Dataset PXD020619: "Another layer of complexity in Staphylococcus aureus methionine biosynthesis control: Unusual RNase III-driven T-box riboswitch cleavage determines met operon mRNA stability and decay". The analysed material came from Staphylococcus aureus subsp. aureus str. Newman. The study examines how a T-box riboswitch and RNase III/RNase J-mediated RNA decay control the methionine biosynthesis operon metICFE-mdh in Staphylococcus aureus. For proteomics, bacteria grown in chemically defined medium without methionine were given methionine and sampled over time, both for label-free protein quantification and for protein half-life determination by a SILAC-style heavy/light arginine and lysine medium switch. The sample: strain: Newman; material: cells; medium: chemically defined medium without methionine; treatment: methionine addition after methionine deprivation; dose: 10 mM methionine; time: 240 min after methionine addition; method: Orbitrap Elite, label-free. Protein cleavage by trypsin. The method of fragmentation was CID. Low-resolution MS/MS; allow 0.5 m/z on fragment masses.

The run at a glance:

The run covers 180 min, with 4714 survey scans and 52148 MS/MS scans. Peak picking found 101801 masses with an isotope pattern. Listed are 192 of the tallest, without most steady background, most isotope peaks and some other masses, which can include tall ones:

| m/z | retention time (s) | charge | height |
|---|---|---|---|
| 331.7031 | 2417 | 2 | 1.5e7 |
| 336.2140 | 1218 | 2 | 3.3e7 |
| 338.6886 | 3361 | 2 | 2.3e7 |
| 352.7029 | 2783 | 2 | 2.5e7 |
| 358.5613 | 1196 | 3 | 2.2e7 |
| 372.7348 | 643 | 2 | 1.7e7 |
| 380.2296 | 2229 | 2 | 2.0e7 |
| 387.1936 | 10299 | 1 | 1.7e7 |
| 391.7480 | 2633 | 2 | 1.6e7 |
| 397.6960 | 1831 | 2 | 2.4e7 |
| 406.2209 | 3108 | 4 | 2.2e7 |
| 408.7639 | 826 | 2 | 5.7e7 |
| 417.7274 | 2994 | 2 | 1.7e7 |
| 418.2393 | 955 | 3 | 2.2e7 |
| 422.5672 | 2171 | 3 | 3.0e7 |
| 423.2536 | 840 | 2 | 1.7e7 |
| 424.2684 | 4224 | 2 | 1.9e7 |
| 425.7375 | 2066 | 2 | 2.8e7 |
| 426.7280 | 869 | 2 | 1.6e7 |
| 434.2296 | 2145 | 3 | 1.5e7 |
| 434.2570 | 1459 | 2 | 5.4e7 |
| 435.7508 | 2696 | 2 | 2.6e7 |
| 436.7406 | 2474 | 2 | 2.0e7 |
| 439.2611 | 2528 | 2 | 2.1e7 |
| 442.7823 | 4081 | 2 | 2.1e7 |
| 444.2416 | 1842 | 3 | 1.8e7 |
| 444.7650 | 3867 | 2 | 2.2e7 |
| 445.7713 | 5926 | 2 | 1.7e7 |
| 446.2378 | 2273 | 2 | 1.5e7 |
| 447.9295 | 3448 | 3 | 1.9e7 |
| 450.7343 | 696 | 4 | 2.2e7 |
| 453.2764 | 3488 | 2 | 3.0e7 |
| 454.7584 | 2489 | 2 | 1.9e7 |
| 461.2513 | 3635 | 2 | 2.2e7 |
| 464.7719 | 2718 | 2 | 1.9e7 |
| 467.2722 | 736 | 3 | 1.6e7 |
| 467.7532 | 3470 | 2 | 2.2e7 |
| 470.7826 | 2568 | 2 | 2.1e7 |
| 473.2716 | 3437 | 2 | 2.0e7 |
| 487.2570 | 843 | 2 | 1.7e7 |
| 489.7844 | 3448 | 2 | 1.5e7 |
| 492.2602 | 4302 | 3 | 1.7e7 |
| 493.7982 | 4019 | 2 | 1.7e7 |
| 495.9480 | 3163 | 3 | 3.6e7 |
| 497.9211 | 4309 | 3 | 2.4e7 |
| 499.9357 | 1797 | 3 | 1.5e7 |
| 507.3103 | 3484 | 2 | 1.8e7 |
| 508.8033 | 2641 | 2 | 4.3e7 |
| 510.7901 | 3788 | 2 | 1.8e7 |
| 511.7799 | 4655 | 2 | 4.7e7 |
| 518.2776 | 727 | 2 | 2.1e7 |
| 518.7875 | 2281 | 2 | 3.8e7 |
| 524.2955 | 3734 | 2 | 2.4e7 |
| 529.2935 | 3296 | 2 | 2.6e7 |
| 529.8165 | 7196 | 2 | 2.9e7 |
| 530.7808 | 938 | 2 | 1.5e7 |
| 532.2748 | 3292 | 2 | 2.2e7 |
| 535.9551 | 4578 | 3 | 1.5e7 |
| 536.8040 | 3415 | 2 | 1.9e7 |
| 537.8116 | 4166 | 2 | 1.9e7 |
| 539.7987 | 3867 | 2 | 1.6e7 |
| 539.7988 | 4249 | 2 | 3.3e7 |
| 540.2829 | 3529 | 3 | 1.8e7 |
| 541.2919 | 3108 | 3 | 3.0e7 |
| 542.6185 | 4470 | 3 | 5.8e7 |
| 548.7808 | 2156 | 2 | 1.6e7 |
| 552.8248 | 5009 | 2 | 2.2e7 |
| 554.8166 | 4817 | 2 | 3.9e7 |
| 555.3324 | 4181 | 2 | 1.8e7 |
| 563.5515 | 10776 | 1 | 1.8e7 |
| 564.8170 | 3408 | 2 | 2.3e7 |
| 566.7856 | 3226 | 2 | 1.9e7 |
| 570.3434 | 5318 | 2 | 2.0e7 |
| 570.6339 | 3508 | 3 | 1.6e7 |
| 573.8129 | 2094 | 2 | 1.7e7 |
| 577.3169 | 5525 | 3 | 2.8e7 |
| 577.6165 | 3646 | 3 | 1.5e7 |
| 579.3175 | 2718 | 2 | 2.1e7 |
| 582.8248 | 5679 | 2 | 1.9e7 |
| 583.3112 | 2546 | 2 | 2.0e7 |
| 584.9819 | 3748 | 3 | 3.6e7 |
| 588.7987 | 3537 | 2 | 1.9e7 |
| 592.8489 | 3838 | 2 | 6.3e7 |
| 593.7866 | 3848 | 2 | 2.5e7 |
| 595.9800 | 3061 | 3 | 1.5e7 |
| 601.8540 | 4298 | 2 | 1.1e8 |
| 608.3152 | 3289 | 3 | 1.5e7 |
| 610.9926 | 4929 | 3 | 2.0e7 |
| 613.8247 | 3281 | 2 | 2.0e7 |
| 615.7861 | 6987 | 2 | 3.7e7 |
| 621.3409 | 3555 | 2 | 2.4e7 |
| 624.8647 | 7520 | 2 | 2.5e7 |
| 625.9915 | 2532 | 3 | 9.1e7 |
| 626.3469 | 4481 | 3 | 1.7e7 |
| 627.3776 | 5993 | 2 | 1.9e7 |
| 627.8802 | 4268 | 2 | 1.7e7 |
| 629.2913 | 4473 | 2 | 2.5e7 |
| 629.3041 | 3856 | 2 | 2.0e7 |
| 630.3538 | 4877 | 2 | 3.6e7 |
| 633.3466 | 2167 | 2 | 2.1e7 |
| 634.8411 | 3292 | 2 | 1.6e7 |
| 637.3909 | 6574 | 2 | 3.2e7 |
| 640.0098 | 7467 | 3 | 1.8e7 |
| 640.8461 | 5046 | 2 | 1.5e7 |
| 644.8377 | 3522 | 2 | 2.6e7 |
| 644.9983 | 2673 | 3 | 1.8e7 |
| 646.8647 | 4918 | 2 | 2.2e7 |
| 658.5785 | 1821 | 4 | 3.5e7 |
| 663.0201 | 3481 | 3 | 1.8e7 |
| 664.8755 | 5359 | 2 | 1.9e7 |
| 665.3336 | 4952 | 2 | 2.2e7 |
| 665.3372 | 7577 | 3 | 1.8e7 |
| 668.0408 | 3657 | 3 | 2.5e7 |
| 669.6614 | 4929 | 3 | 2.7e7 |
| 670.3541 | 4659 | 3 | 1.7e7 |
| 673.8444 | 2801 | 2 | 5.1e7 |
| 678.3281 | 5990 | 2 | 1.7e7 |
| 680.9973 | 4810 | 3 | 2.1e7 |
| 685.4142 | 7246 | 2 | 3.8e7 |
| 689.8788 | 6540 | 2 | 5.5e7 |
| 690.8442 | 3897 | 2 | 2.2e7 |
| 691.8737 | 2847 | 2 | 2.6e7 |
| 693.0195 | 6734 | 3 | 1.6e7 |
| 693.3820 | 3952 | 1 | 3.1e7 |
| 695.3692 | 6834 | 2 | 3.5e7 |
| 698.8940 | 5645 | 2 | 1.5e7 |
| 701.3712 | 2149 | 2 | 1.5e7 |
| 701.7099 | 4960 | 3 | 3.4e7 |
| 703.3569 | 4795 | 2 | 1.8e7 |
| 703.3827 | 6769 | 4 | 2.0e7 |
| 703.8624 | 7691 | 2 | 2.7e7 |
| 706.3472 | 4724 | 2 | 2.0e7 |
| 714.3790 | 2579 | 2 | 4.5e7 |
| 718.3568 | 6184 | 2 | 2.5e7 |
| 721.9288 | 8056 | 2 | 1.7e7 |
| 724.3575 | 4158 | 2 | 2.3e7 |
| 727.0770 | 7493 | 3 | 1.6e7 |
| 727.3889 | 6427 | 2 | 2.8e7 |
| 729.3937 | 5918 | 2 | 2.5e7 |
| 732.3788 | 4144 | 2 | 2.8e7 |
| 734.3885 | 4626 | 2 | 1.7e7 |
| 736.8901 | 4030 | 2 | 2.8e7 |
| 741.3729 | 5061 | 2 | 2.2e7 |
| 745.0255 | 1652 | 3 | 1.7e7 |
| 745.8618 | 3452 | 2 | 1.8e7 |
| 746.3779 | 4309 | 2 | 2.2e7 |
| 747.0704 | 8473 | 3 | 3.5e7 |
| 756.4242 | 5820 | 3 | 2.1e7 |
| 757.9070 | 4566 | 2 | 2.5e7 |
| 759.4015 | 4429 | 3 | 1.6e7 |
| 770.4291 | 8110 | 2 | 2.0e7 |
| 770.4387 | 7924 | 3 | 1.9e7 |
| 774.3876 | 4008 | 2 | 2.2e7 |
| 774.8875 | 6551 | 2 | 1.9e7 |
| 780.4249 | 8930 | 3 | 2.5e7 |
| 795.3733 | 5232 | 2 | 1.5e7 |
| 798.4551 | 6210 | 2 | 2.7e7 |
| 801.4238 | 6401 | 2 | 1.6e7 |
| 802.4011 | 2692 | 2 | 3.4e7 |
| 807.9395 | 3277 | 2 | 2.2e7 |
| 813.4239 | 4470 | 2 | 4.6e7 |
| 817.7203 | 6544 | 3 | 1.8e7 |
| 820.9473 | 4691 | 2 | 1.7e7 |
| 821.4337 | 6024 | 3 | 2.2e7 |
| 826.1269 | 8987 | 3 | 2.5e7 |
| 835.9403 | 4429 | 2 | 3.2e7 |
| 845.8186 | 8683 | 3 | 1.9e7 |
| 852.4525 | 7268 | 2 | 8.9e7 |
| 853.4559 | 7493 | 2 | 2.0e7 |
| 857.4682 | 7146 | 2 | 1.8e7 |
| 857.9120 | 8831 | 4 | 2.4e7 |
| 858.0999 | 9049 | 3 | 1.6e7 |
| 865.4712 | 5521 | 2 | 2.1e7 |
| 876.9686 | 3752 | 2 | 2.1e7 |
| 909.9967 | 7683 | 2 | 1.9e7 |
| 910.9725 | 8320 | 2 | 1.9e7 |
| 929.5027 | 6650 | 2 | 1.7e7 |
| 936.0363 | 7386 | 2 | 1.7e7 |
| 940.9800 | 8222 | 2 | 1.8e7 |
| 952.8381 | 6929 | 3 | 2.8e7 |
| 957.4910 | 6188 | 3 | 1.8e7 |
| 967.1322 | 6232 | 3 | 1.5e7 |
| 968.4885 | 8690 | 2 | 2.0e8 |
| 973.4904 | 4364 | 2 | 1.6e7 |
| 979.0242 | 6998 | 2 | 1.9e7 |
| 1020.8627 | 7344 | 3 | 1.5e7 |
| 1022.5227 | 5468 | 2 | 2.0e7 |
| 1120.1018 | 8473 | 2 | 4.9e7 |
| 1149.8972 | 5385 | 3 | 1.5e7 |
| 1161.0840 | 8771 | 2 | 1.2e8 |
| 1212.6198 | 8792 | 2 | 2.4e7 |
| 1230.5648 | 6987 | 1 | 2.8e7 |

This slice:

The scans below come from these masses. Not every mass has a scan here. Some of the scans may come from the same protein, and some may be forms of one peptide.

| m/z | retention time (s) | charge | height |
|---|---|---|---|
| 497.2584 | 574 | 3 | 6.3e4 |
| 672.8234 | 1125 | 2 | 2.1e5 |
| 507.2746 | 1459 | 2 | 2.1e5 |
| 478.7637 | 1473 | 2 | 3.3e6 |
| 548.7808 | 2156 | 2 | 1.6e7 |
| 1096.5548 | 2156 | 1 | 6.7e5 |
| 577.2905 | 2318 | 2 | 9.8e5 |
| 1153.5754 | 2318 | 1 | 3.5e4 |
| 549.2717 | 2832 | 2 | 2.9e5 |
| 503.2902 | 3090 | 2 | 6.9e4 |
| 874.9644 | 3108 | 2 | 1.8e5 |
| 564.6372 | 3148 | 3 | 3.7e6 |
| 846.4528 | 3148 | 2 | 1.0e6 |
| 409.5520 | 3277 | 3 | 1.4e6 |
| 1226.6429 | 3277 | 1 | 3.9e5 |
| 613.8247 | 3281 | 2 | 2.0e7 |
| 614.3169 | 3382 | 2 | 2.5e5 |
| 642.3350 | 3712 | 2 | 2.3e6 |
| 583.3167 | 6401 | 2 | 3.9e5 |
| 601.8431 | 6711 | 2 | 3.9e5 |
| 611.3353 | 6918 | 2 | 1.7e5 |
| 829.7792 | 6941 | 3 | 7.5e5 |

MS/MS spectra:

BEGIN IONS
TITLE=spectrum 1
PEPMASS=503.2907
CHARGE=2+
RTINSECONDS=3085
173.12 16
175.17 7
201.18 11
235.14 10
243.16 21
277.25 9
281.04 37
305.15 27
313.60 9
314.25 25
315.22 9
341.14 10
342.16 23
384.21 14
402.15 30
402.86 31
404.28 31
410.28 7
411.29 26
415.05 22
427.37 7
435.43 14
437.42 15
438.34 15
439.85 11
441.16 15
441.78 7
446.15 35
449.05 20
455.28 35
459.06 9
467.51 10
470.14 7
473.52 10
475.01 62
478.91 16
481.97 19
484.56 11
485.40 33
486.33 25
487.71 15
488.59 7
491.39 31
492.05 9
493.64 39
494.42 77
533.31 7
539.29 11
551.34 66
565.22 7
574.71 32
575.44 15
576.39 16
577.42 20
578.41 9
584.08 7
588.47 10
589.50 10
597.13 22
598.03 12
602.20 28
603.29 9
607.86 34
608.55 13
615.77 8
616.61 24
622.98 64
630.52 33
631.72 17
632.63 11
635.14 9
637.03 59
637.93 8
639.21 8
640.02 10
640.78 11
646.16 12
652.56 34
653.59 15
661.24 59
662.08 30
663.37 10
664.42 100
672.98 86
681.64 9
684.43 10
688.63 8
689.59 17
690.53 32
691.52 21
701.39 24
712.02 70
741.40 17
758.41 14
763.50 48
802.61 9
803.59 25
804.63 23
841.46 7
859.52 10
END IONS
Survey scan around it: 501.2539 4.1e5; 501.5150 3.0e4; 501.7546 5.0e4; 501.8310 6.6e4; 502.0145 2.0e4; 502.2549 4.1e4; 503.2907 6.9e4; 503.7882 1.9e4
Assignment: GGQVLFVGTK (firm, 99%)
Labelled peaks:
243.16	b3
305.15	y3
314.25	a4
342.16	b4
404.28	y4
427.37	a5
455.28	b5
475.01	y9++
494.42	precursor-H2O++
533.31	y5-H2O
551.34	y5
664.42	y6
684.43	b7-NH3
701.39	b7
741.40	b8-NH3
758.41	b8
763.50	y7
841.46	b9-H2O
859.52	b9

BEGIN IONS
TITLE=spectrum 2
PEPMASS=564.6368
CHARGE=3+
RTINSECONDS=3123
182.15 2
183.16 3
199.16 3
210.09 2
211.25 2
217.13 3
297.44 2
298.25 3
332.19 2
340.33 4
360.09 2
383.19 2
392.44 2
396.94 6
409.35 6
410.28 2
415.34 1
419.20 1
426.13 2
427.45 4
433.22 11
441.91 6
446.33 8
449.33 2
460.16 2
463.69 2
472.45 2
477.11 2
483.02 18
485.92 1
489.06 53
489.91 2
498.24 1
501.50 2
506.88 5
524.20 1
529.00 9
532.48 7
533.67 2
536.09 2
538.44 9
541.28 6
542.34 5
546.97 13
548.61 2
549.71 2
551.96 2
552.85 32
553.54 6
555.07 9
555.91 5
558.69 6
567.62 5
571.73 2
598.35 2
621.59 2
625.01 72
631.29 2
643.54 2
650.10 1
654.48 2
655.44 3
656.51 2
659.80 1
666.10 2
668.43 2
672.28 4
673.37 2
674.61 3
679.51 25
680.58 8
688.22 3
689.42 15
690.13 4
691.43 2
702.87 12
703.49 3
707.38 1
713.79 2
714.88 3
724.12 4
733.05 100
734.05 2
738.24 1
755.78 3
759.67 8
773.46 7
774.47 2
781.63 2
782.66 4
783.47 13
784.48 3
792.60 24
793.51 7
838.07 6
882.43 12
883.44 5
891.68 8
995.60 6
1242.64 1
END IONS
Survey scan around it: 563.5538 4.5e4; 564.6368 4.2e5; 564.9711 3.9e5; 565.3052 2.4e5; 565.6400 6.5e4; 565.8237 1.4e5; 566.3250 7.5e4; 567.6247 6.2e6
Assignment: QVSEDGGQVLFVGTKK (firm, 99%)
Labelled peaks:
211.25	b2-NH3
433.22	y4
446.33	y8++
483.02	y14-H2O+++
489.06	y14+++
532.48	y5
533.67	y5 isotope
541.28	b5-H2O
567.62	y11++
598.35	b6-H2O
625.01	y12++
655.44	b7-H2O
679.51	y6
680.58	y6 isotope
689.42	y13++
733.05	y14++
782.66	y15++
783.47	b8-H2O
784.48	b8-H2O isotope
792.60	y7
793.51	y7 isotope
882.43	b9-H2O
891.68	y8
995.60	b10-H2O

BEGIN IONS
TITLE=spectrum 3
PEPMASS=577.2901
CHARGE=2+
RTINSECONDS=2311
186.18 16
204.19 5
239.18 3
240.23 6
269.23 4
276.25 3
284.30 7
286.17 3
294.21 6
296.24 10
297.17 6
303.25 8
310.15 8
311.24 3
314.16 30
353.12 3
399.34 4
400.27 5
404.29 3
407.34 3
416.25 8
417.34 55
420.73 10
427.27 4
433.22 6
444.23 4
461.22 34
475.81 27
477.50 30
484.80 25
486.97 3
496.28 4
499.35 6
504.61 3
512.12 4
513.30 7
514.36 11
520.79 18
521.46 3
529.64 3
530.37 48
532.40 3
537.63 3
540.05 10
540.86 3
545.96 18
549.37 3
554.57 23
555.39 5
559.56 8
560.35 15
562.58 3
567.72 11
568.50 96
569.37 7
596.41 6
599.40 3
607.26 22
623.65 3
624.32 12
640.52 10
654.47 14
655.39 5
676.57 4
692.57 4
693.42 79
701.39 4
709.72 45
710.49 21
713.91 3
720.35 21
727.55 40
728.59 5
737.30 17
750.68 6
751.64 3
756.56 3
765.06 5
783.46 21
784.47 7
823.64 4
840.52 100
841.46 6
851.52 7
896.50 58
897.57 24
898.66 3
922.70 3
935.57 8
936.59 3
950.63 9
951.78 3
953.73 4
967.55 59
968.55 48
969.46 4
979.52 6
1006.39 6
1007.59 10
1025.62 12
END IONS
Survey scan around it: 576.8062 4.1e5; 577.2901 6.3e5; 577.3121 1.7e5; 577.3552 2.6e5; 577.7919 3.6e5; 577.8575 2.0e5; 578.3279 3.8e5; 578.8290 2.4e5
Assignment: [Carbamidomethyl]-AGQFYINQR (good, 85%)
Labelled peaks:
186.18	b2
296.24	b3-H2O
303.25	y2
314.16	b3
400.27	y3-NH3
417.34	y3
420.73	y6++
433.22	a4
444.23	b4-NH3
461.22	b4
484.80	y7++
530.37	y4
568.50	precursor-H2O++
607.26	b5-NH3
624.32	b5
693.42	y5
720.35	b6-NH3
737.30	b6
840.52	y6
841.46	y6 isotope
851.52	b7
968.55	y7
969.46	y7 isotope
979.52	b8
1007.59	y8-H2O
1025.62	y8

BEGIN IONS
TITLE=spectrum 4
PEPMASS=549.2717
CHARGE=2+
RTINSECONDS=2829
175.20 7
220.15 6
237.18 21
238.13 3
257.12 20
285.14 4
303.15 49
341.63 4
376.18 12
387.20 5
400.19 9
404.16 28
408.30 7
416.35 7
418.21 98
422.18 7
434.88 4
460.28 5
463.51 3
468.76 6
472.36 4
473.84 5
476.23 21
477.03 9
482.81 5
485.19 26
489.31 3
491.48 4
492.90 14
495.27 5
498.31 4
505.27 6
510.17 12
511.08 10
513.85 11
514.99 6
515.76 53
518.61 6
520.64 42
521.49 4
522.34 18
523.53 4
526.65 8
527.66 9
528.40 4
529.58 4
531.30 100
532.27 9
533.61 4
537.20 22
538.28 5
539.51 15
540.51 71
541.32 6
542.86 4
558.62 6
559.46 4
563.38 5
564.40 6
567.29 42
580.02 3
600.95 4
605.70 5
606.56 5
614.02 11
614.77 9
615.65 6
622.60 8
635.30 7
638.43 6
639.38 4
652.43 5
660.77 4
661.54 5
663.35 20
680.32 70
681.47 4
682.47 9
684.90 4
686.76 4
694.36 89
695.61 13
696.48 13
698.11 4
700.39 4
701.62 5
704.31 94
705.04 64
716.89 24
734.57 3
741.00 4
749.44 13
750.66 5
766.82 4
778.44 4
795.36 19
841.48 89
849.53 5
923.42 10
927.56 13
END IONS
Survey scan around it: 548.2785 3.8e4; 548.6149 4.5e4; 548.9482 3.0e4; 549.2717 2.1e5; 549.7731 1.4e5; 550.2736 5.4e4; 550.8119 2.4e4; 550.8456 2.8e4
Compared with scan 3, this peptide measures about 56.04 Da lighter. Recurring here: that scan's y2 and y7++. Moved by the same mass: that scan's b7 to 795.36, b8 to 923.42.
Assignment: AGQFYIN[Deamidated]QR (firm, 99%)
Labelled peaks:
175.20	y1
257.12	b3
285.14	y2-H2O
303.15	y2
376.18	a4
387.20	b4-NH3
400.19	y3-H2O
404.16	b4
418.21	y3
485.19	y7++
513.85	y8++
531.30	y4
532.27	y4 isotope
540.51	precursor-H2O++
567.29	b5
663.35	b6-NH3
680.32	b6
681.47	b6 isotope
694.36	y5
778.44	b7-NH3
795.36	b7
841.48	y6
923.42	b8

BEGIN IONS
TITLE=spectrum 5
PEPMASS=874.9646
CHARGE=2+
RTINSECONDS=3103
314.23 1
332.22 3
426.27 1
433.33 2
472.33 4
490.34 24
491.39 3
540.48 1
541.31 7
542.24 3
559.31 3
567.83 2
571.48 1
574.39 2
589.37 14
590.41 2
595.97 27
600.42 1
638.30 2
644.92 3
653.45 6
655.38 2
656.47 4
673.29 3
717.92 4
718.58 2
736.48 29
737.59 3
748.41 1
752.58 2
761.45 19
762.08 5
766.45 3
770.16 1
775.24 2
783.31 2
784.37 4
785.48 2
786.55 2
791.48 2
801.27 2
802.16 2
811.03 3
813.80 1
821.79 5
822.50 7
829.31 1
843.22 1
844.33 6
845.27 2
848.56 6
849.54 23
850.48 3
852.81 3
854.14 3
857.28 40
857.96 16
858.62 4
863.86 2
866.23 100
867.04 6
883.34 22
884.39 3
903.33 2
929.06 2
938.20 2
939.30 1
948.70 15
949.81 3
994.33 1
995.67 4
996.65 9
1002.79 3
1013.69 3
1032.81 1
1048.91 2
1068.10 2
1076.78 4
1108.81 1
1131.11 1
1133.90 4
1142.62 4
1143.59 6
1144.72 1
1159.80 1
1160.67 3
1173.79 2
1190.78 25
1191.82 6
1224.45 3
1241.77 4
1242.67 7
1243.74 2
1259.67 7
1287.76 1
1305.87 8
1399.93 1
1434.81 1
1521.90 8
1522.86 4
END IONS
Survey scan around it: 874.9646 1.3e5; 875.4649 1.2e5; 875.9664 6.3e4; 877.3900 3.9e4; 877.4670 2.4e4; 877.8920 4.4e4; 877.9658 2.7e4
Compared with scan 2, the neutral mass is about 57.03 Da heavier. Shifted by that mass: scan 2's y4 to 490.34, y5 to 589.37, y6 to 736.48, y7 to 849.54, y8 to 948.70.
Assignment: QVSEDGGQVLFVGTK[Carbamidomethyl]K (fair, 70%)
Labelled peaks:
332.22	y2
433.33	y3
472.33	y4-H2O
490.34	y4
491.39	y4 isotope
541.31	b5-H2O
559.31	b5
589.37	y5
590.41	y5 isotope
595.97	y11++
653.45	y12++
673.29	b7
717.92	y13++
736.48	y6
737.59	y6 isotope
761.45	y14++
784.37	b8-NH3
785.48	b8-NH3 isotope
801.27	b8
811.03	y15++
849.54	y7
850.48	y7 isotope
866.23	precursor-H2O++
883.34	b9-NH3
884.39	b9-NH3 isotope
948.70	y8
949.81	y8 isotope
996.65	b10-NH3
1076.78	y9
1142.62	b11-H2O
1143.59	b11-NH3
1144.72	b11-NH3 isotope
1160.67	b11
1190.78	y11
1191.82	y11 isotope
1241.77	b12-H2O
1242.67	b12-NH3
1243.74	b12-NH3 isotope
1259.67	b12
1305.87	y12
1521.90	y14
1522.86	y14 isotope

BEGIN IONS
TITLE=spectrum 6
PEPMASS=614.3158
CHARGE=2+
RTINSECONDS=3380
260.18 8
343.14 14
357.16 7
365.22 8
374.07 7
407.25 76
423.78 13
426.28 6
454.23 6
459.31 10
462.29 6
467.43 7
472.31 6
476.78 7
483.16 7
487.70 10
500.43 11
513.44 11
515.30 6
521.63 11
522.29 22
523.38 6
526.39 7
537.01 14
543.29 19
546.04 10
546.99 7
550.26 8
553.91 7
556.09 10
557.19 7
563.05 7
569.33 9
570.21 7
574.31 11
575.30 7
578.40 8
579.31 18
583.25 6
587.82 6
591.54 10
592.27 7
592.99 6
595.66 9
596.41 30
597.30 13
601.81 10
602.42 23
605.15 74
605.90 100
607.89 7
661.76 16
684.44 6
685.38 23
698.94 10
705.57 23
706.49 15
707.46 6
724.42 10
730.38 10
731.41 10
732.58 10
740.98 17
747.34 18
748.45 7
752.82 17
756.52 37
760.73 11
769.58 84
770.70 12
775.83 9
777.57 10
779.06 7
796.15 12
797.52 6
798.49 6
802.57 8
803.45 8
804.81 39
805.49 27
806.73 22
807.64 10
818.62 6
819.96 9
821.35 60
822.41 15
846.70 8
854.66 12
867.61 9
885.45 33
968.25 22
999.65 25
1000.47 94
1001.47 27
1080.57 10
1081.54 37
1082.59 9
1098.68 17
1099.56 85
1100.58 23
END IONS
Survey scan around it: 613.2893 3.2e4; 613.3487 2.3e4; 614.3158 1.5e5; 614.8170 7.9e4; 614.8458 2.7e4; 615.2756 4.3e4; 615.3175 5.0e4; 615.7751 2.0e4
Assignment: KVDEAYN[Deamidated]FLK (firm, 99%)
Labelled peaks:
260.18	y2
343.14	b3
407.25	y3
454.23	b4-H2O
472.31	b4
515.30	a5
522.29	y4
523.38	y4 isotope
526.39	b5-NH3
543.29	b5
550.26	y9++
605.15	precursor-H2O++
685.38	y5
756.52	y6
803.45	b7-H2O
821.35	b7
822.41	b7 isotope
885.45	y7
1000.47	y8
1001.47	y8 isotope
1081.54	b9
1082.59	b9 isotope
1099.56	y9
1100.58	y9 isotope

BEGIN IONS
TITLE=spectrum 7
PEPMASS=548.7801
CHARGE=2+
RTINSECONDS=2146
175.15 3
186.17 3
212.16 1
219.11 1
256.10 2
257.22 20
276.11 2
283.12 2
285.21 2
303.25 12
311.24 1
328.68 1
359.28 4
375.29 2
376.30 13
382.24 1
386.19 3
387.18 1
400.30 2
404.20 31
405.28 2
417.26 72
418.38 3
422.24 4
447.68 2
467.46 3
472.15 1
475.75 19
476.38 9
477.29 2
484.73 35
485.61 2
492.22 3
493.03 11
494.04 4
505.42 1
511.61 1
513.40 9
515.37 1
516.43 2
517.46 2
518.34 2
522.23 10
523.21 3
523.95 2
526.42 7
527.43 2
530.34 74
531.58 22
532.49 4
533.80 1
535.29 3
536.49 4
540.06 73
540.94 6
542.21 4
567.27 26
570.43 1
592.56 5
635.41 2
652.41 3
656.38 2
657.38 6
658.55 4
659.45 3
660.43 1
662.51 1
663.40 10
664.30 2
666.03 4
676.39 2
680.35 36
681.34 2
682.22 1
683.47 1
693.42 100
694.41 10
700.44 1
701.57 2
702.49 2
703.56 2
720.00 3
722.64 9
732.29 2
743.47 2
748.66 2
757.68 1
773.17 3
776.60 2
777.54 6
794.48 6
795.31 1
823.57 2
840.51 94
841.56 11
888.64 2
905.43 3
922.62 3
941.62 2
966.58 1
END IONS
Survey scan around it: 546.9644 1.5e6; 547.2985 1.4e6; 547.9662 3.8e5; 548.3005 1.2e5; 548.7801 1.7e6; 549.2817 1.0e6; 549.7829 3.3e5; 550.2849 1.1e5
Against scan 3, this peptide measures about 57.02 Da lighter. Shared peaks include that scan's y2, y3, y4, y5, y6 and y7++. Moved by the same mass: that scan's b3 to 257.22, b4 to 404.20, b5 to 567.27, b6 to 680.35, b7 to 794.48.
Assignment: AGQFYINQR (firm, 99%)
Labelled peaks:
175.15	y1
257.22	b3
303.25	y2
376.30	a4
386.19	b4-H2O
404.20	b4
405.28	b4 isotope
417.26	y3
418.38	y3 isotope
484.73	y7++
513.40	y8++ or y4-NH3
530.34	y4
540.06	precursor-H2O++
567.27	b5
652.41	a6
663.40	b6-NH3
664.30	b6-NH3 isotope
676.39	y5-NH3
680.35	b6
681.34	b6 isotope
693.42	y5
694.41	y5 isotope
794.48	b7
795.31	b7 isotope
840.51	y6
841.56	y6 isotope
905.43	b8-NH3
922.62	b8

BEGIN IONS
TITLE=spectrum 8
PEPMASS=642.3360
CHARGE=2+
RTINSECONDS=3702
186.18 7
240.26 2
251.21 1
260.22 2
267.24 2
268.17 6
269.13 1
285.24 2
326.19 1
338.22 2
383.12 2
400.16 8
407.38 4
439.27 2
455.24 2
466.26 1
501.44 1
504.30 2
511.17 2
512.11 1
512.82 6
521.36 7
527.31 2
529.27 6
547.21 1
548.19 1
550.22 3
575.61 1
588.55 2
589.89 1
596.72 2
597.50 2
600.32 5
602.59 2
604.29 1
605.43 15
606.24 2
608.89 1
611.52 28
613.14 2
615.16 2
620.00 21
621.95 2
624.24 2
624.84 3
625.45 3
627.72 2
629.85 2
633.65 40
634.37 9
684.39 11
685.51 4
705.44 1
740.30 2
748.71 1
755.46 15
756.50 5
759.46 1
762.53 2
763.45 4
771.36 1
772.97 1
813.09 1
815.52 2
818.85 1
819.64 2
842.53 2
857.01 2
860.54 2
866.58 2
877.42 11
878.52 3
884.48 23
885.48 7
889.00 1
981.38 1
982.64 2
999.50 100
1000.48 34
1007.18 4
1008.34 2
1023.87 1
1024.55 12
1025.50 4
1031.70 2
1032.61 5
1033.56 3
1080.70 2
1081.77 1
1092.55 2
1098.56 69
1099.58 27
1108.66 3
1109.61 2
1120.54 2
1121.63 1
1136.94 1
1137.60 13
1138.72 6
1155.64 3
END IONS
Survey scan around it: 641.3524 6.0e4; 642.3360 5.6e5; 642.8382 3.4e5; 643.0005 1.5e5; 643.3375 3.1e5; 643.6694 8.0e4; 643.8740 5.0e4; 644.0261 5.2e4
Against scan 6, the neutral mass is about 56.04 Da heavier. Shared peaks include that scan's y2 and y3. Moved by the same mass: scan 6's b7 to 877.42, b9 to 1137.60.
Assignment: [Carbamidomethyl]-KVDEAYNFLK (tentative, 60%); alternatively K[Carbamidomethyl]VDEAYNFLK (speculative, 25%)
Labelled peaks for the leading candidate:
186.18	b1
260.22	y2
267.24	b2-H2O
268.17	b2-NH3
383.12	b3-NH3
400.16	b3
407.38	y3
511.17	b4-H2O
521.36	y4
529.27	b4
600.32	b5
633.65	precursor-H2O++
684.39	y5
685.51	y5 isotope
755.46	y6
756.50	y6 isotope
763.45	b6
866.58	y7-H2O
877.42	b7
878.52	b7 isotope
884.48	y7
885.48	y7 isotope
999.50	y8
1000.48	y8 isotope
1024.55	b8
1025.50	b8 isotope
1080.70	y9-H2O
1081.77	y9-H2O isotope
1098.56	y9
1099.58	y9 isotope
1137.60	b9
1138.72	b9 isotope

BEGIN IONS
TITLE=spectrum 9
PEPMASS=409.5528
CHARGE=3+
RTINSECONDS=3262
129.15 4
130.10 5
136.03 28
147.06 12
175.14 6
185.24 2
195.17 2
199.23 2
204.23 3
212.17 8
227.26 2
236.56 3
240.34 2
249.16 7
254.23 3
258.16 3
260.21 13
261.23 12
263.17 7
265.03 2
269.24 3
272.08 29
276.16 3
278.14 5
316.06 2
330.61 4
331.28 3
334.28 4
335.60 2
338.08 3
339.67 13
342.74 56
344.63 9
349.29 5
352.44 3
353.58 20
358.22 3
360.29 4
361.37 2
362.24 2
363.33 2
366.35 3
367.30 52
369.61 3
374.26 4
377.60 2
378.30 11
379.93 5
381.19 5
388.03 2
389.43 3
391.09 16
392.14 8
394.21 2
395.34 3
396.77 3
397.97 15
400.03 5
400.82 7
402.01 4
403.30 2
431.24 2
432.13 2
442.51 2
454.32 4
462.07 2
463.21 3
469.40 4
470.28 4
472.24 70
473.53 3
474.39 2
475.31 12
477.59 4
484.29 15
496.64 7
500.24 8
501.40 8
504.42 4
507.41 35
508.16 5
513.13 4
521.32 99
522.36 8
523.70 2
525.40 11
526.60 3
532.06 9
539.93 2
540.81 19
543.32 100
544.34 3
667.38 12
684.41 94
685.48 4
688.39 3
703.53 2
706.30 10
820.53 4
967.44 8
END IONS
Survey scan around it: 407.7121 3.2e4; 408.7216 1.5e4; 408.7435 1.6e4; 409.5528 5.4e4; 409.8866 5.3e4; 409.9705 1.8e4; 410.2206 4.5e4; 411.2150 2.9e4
Compared with scan 6, the neutral mass is about 0.98 Da lighter. Shared peaks include scan 6's b4, b5 and y2.
Assignment: KVDEAYNFLK (firm, 99%)
Labelled peaks:
129.15	y1-H2O
130.10	y1-NH3
136.03	imm. Y
147.06	y1
260.21	y2
272.08	b5++
342.74	y5++
344.63	b6-H2O++
353.58	b6++
378.30	y6++
472.24	b4
475.31	b8-H2O++
484.29	b8++
500.24	y8++
521.32	y4
522.36	y4 isotope
540.81	b9++ or y9-H2O++
543.32	b5
544.34	b5 isotope
667.38	y5-NH3
684.41	y5
685.48	y5 isotope
706.30	b6
820.53	b7
967.44	b8

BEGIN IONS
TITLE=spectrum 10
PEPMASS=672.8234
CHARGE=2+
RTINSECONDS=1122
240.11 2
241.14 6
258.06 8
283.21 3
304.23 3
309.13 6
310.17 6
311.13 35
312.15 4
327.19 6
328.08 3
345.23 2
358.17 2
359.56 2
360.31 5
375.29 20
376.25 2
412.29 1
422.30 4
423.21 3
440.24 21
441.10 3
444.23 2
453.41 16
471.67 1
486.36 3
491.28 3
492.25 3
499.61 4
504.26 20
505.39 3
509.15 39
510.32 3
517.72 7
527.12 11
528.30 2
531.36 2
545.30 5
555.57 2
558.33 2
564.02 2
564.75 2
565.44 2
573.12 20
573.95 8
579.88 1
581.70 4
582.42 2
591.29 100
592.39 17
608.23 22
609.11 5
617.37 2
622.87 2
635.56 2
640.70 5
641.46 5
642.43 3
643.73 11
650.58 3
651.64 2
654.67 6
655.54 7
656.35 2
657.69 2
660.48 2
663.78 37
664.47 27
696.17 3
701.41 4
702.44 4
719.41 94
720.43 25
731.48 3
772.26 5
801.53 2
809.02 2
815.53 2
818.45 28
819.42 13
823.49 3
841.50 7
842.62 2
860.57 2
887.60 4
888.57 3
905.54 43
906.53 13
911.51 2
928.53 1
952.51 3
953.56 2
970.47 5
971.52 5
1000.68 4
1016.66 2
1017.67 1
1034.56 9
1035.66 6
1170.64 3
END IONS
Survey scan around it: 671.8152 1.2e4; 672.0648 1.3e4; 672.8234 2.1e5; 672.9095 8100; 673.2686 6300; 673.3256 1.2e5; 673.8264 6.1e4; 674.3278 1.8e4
Assignment: [Gln->pyro-Glu]-QAQESVKSEAER (firm, 99%)
Labelled peaks:
283.21	a3
304.23	y2
311.13	b3
375.29	y3
376.25	y3 isotope
422.30	b4-H2O
440.24	b4
441.10	b4 isotope
453.41	y8++
504.26	y4
505.39	y4 isotope
509.15	b5-H2O
527.12	b5
528.30	b5 isotope
591.29	y5
592.39	y5 isotope
608.23	b6-H2O
609.11	b6-H2O isotope
663.78	precursor-H2O++
701.41	y6-H2O
702.44	y6-NH3
719.41	y6
720.43	y6 isotope
801.53	y7-NH3
818.45	y7
819.42	y7 isotope
823.49	b8-H2O
841.50	b8
842.62	b8 isotope
887.60	y8-H2O
905.54	y8
906.53	y8 isotope
952.51	b9-H2O
970.47	b9
1034.56	y9
1035.66	y9 isotope
1170.64	b11

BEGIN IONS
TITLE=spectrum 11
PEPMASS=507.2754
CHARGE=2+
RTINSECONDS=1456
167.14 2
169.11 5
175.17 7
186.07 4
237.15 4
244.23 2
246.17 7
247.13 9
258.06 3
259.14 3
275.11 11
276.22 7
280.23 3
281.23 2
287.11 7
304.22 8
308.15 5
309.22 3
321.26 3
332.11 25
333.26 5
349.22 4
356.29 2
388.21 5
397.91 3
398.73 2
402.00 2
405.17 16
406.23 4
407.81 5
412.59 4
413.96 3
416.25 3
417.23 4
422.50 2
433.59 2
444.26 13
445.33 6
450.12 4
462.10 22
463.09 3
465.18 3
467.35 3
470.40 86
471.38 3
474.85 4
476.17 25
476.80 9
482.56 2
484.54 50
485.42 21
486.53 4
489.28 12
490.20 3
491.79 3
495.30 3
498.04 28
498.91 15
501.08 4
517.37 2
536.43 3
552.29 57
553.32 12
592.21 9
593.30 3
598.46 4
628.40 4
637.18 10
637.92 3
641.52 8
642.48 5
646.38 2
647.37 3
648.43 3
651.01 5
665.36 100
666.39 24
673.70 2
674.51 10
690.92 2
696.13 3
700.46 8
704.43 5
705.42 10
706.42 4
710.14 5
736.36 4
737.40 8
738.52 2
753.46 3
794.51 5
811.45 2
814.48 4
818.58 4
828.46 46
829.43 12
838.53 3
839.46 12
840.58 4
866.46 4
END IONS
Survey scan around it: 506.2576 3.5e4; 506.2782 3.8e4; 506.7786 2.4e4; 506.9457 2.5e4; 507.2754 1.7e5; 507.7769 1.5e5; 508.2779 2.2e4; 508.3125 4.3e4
Assignment: [Carbamidomethyl]-KYIFTER (fair, 70%); alternatively K[Carbamidomethyl]YIFTER (speculative, 20%)
Labelled peaks for the leading candidate:
175.17	y1
186.07	b1
287.11	y2-NH3
304.22	y2
321.26	a2
332.11	b2-NH3
349.22	b2
388.21	y3-NH3
405.17	y3
406.23	y3 isotope
444.26	b3-H2O
552.29	y4
553.32	y4 isotope
647.37	y5-H2O
665.36	y5
666.39	y5 isotope
828.46	y6
829.43	y6 isotope
839.46	b6
840.58	b6 isotope

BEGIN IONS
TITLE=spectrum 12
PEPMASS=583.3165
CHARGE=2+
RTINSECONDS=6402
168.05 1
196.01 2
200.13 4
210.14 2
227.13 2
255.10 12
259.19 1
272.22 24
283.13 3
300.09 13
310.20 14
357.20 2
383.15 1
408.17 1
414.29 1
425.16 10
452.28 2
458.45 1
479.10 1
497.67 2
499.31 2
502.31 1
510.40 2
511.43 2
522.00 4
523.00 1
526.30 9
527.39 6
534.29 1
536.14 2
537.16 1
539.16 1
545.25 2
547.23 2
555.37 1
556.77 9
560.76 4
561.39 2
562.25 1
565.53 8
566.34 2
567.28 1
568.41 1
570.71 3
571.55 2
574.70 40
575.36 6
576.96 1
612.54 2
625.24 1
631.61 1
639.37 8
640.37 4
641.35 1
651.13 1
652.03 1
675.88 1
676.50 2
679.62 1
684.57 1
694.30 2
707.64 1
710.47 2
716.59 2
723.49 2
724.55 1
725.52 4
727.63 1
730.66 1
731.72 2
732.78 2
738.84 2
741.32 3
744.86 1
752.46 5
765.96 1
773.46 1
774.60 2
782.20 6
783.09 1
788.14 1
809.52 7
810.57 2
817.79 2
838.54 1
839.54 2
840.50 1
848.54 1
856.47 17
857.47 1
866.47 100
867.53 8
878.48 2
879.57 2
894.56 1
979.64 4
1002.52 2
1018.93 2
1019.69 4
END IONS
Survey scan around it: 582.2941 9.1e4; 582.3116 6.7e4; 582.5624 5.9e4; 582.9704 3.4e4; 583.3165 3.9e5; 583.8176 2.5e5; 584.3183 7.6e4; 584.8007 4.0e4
Assignment: WLGGLLTN[Deamidated]YK (tentative, 50%); alternatively WLGGILTN[Deamidated]YK (tentative, 50%)
Labelled peaks for the leading candidate:
272.22	a2
283.13	b2-NH3
300.09	b2
310.20	y2
357.20	b3
425.16	y3
526.30	y4
574.70	precursor-H2O++
639.37	y5
640.37	b6
641.35	b6 isotope
723.49	b7-H2O
724.55	b7-H2O isotope
741.32	b7
752.46	y6
809.52	y7
810.57	y7 isotope
839.54	b8-NH3
840.50	b8-NH3 isotope
856.47	b8
857.47	b8 isotope
866.47	y8
867.53	y8 isotope
979.64	y9
1019.69	b9

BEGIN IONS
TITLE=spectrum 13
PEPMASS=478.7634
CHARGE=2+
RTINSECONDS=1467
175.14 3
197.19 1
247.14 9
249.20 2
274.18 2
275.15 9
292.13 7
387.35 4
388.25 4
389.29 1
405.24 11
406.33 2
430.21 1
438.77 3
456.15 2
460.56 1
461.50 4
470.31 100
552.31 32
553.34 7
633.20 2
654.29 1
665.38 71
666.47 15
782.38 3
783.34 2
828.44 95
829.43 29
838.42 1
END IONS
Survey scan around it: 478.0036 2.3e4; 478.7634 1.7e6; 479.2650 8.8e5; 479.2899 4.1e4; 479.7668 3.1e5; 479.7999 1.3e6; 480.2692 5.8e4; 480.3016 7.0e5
Assignment: KYIFTER (firm, 99%)
Labelled peaks:
175.14	y1
274.18	b2-H2O
275.15	b2-NH3
292.13	b2
405.24	y3 or b3
552.31	y4
553.34	y4 isotope
665.38	y5
666.47	y5 isotope
782.38	b6
783.34	b6 isotope
828.44	y6
829.43	y6 isotope

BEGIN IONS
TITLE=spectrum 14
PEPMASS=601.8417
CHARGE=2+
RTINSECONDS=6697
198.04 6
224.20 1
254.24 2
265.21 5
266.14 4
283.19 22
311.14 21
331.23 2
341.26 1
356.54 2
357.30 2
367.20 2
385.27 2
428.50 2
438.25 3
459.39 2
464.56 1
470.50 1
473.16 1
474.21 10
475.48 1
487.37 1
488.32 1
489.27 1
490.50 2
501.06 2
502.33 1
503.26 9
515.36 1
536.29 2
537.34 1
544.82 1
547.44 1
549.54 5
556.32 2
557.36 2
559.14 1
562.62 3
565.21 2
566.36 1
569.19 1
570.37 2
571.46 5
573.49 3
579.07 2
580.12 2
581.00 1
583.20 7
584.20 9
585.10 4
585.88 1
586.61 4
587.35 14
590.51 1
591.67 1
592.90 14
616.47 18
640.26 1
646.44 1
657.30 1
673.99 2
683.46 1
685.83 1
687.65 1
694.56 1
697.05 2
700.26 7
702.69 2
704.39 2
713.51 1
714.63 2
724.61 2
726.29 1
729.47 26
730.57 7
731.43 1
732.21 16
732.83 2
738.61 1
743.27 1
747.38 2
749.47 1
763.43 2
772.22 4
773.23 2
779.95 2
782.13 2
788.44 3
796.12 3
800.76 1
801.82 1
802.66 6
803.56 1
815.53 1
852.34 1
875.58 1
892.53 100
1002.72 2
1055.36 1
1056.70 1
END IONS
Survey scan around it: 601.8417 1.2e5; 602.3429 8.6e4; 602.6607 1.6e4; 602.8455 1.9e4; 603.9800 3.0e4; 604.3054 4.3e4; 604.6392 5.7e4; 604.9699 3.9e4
Assignment: [Delta:H(2)C(2)]-NGIYIIDLQK (good, 85%)
Labelled peaks:
198.04	b2
283.19	a3
311.14	b3
474.21	b4
503.26	y4
587.35	b5
592.90	precursor-H2O++
616.47	y5
700.26	b6
729.47	y6
730.57	y6 isotope
892.53	y7

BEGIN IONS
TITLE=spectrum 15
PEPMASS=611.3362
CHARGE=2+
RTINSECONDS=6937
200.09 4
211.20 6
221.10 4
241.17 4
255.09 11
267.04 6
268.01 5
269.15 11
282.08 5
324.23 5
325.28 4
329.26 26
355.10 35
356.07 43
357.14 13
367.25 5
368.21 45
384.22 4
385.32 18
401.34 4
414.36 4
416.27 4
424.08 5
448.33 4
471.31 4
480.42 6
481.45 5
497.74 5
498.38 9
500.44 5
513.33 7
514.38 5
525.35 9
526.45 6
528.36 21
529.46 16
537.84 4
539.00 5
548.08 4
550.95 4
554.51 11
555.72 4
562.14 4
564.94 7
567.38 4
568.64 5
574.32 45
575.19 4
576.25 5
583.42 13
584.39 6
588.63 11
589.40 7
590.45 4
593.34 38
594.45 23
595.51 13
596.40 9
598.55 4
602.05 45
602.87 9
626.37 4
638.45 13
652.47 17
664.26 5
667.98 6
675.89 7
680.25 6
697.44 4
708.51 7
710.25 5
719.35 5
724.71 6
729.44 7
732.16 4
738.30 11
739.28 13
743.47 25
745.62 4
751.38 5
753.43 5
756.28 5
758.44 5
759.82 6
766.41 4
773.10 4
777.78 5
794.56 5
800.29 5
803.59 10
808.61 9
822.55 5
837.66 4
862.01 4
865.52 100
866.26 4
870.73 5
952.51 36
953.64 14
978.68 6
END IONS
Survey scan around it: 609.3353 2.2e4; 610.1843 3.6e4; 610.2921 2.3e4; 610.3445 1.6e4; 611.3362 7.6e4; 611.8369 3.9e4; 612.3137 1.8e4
Assignment: [Carbamidomethyl]-WLGGLLTNYK (tentative, 45%); alternatively [Carbamidomethyl]-WLGGILTNYK (tentative, 45%)
Labelled peaks for the leading candidate:
329.26	a2
414.36	b3
471.31	b4
525.35	y4
602.05	precursor-H2O++
638.45	y5
697.44	b6
751.38	y6
808.61	y7
865.52	y8
978.68	y9

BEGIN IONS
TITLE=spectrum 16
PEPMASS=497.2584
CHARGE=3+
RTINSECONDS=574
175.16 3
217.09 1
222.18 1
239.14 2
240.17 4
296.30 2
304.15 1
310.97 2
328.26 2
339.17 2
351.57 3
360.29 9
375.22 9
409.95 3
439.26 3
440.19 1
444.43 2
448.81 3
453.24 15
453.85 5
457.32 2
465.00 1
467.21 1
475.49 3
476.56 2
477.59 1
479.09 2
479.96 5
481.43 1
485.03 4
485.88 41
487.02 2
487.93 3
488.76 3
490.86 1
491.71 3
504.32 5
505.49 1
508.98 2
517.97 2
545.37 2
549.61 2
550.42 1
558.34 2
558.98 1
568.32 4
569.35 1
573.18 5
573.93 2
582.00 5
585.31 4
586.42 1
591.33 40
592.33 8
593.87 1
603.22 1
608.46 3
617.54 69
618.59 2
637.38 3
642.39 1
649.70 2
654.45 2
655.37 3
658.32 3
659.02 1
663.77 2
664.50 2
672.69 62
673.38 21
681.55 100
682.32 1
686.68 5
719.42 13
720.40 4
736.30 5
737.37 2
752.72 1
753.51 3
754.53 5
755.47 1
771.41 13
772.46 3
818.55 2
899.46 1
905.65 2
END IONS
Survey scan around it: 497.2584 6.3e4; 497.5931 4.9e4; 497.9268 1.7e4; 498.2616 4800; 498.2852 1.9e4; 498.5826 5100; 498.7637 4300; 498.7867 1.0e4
Relative to scan 10, this peptide measures about 145.12 Da heavier. Shared peaks include that scan's y3, y4, y5, y6, y7, y8 and y8++. Shifted by that mass: that scan's b4 to 585.31 (b5 here).
Assignment: KQAQESVKSEAER (firm, 99%)
Labelled peaks:
175.16	y1
240.17	b2-NH3
360.29	y6++
375.22	y3
409.95	y7++
453.24	y8++
504.32	y4
505.49	y4 isotope
568.32	b5-NH3
569.35	b5-NH3 isotope
582.00	y10++
585.31	b5
586.42	b5 isotope
591.33	y5
592.33	y5 isotope
617.54	y11++
655.37	b6-NH3
681.55	y12++
719.42	y6
720.40	y6 isotope
771.41	b7
772.46	b7 isotope
818.55	y7
905.65	y8

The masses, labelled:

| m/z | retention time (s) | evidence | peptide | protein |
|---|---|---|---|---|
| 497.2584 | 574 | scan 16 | KQAQESVKSEAER | rpsB |
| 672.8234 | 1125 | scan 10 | [Gln->pyro-Glu]-QAQESVKSEAER | rpsB |
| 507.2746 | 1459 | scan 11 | [Carbamidomethyl]-KYIFTER (site uncertain) | rpsB |
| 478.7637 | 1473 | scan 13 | KYIFTER | rpsB |
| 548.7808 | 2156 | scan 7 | AGQFYINQR | rpsB |
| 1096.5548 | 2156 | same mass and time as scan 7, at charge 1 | AGQFYINQR | rpsB |
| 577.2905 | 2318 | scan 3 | [Carbamidomethyl]-AGQFYINQR | rpsB |
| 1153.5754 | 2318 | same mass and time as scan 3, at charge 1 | [Carbamidomethyl]-AGQFYINQR | rpsB |
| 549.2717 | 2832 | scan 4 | AGQFYIN[Deamidated]QR | rpsB |
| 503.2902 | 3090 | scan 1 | GGQVLFVGTK | rpsB |
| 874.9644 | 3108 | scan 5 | QVSEDGGQVLFVGTK[Carbamidomethyl]K (uncertain) | rpsB, if the peptide is right |
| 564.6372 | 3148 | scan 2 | QVSEDGGQVLFVGTKK | rpsB |
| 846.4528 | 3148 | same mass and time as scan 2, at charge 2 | QVSEDGGQVLFVGTKK | rpsB |
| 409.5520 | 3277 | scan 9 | KVDEAYNFLK | rpsB |
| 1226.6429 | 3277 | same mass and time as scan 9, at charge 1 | KVDEAYNFLK | rpsB |
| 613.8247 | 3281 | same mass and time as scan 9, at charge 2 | KVDEAYNFLK | rpsB |
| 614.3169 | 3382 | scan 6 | KVDEAYN[Deamidated]FLK | rpsB |
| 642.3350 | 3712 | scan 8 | [Carbamidomethyl]-KVDEAYNFLK (site uncertain) | rpsB |
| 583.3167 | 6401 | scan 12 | WLGGLLTN[Deamidated]YK (I or L uncertain) | rpsB |
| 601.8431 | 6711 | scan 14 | [Delta:H(2)C(2)]-NGIYIIDLQK | rpsB |
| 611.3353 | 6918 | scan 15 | [Carbamidomethyl]-WLGGLLTNYK (I or L uncertain) | rpsB |
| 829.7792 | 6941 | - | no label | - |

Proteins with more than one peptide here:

- Scans 1, 2, 3, 4, 6, 7, 8, 9, 10, 11, 12, 13, 14, 15 and 16: 9 peptides of Small ribosomal subunit protein uS2 (rpsB, A6QGF6). These scans cover residues 29-45 and 49-105 of its 255 residues. Scan 5 may belong here too.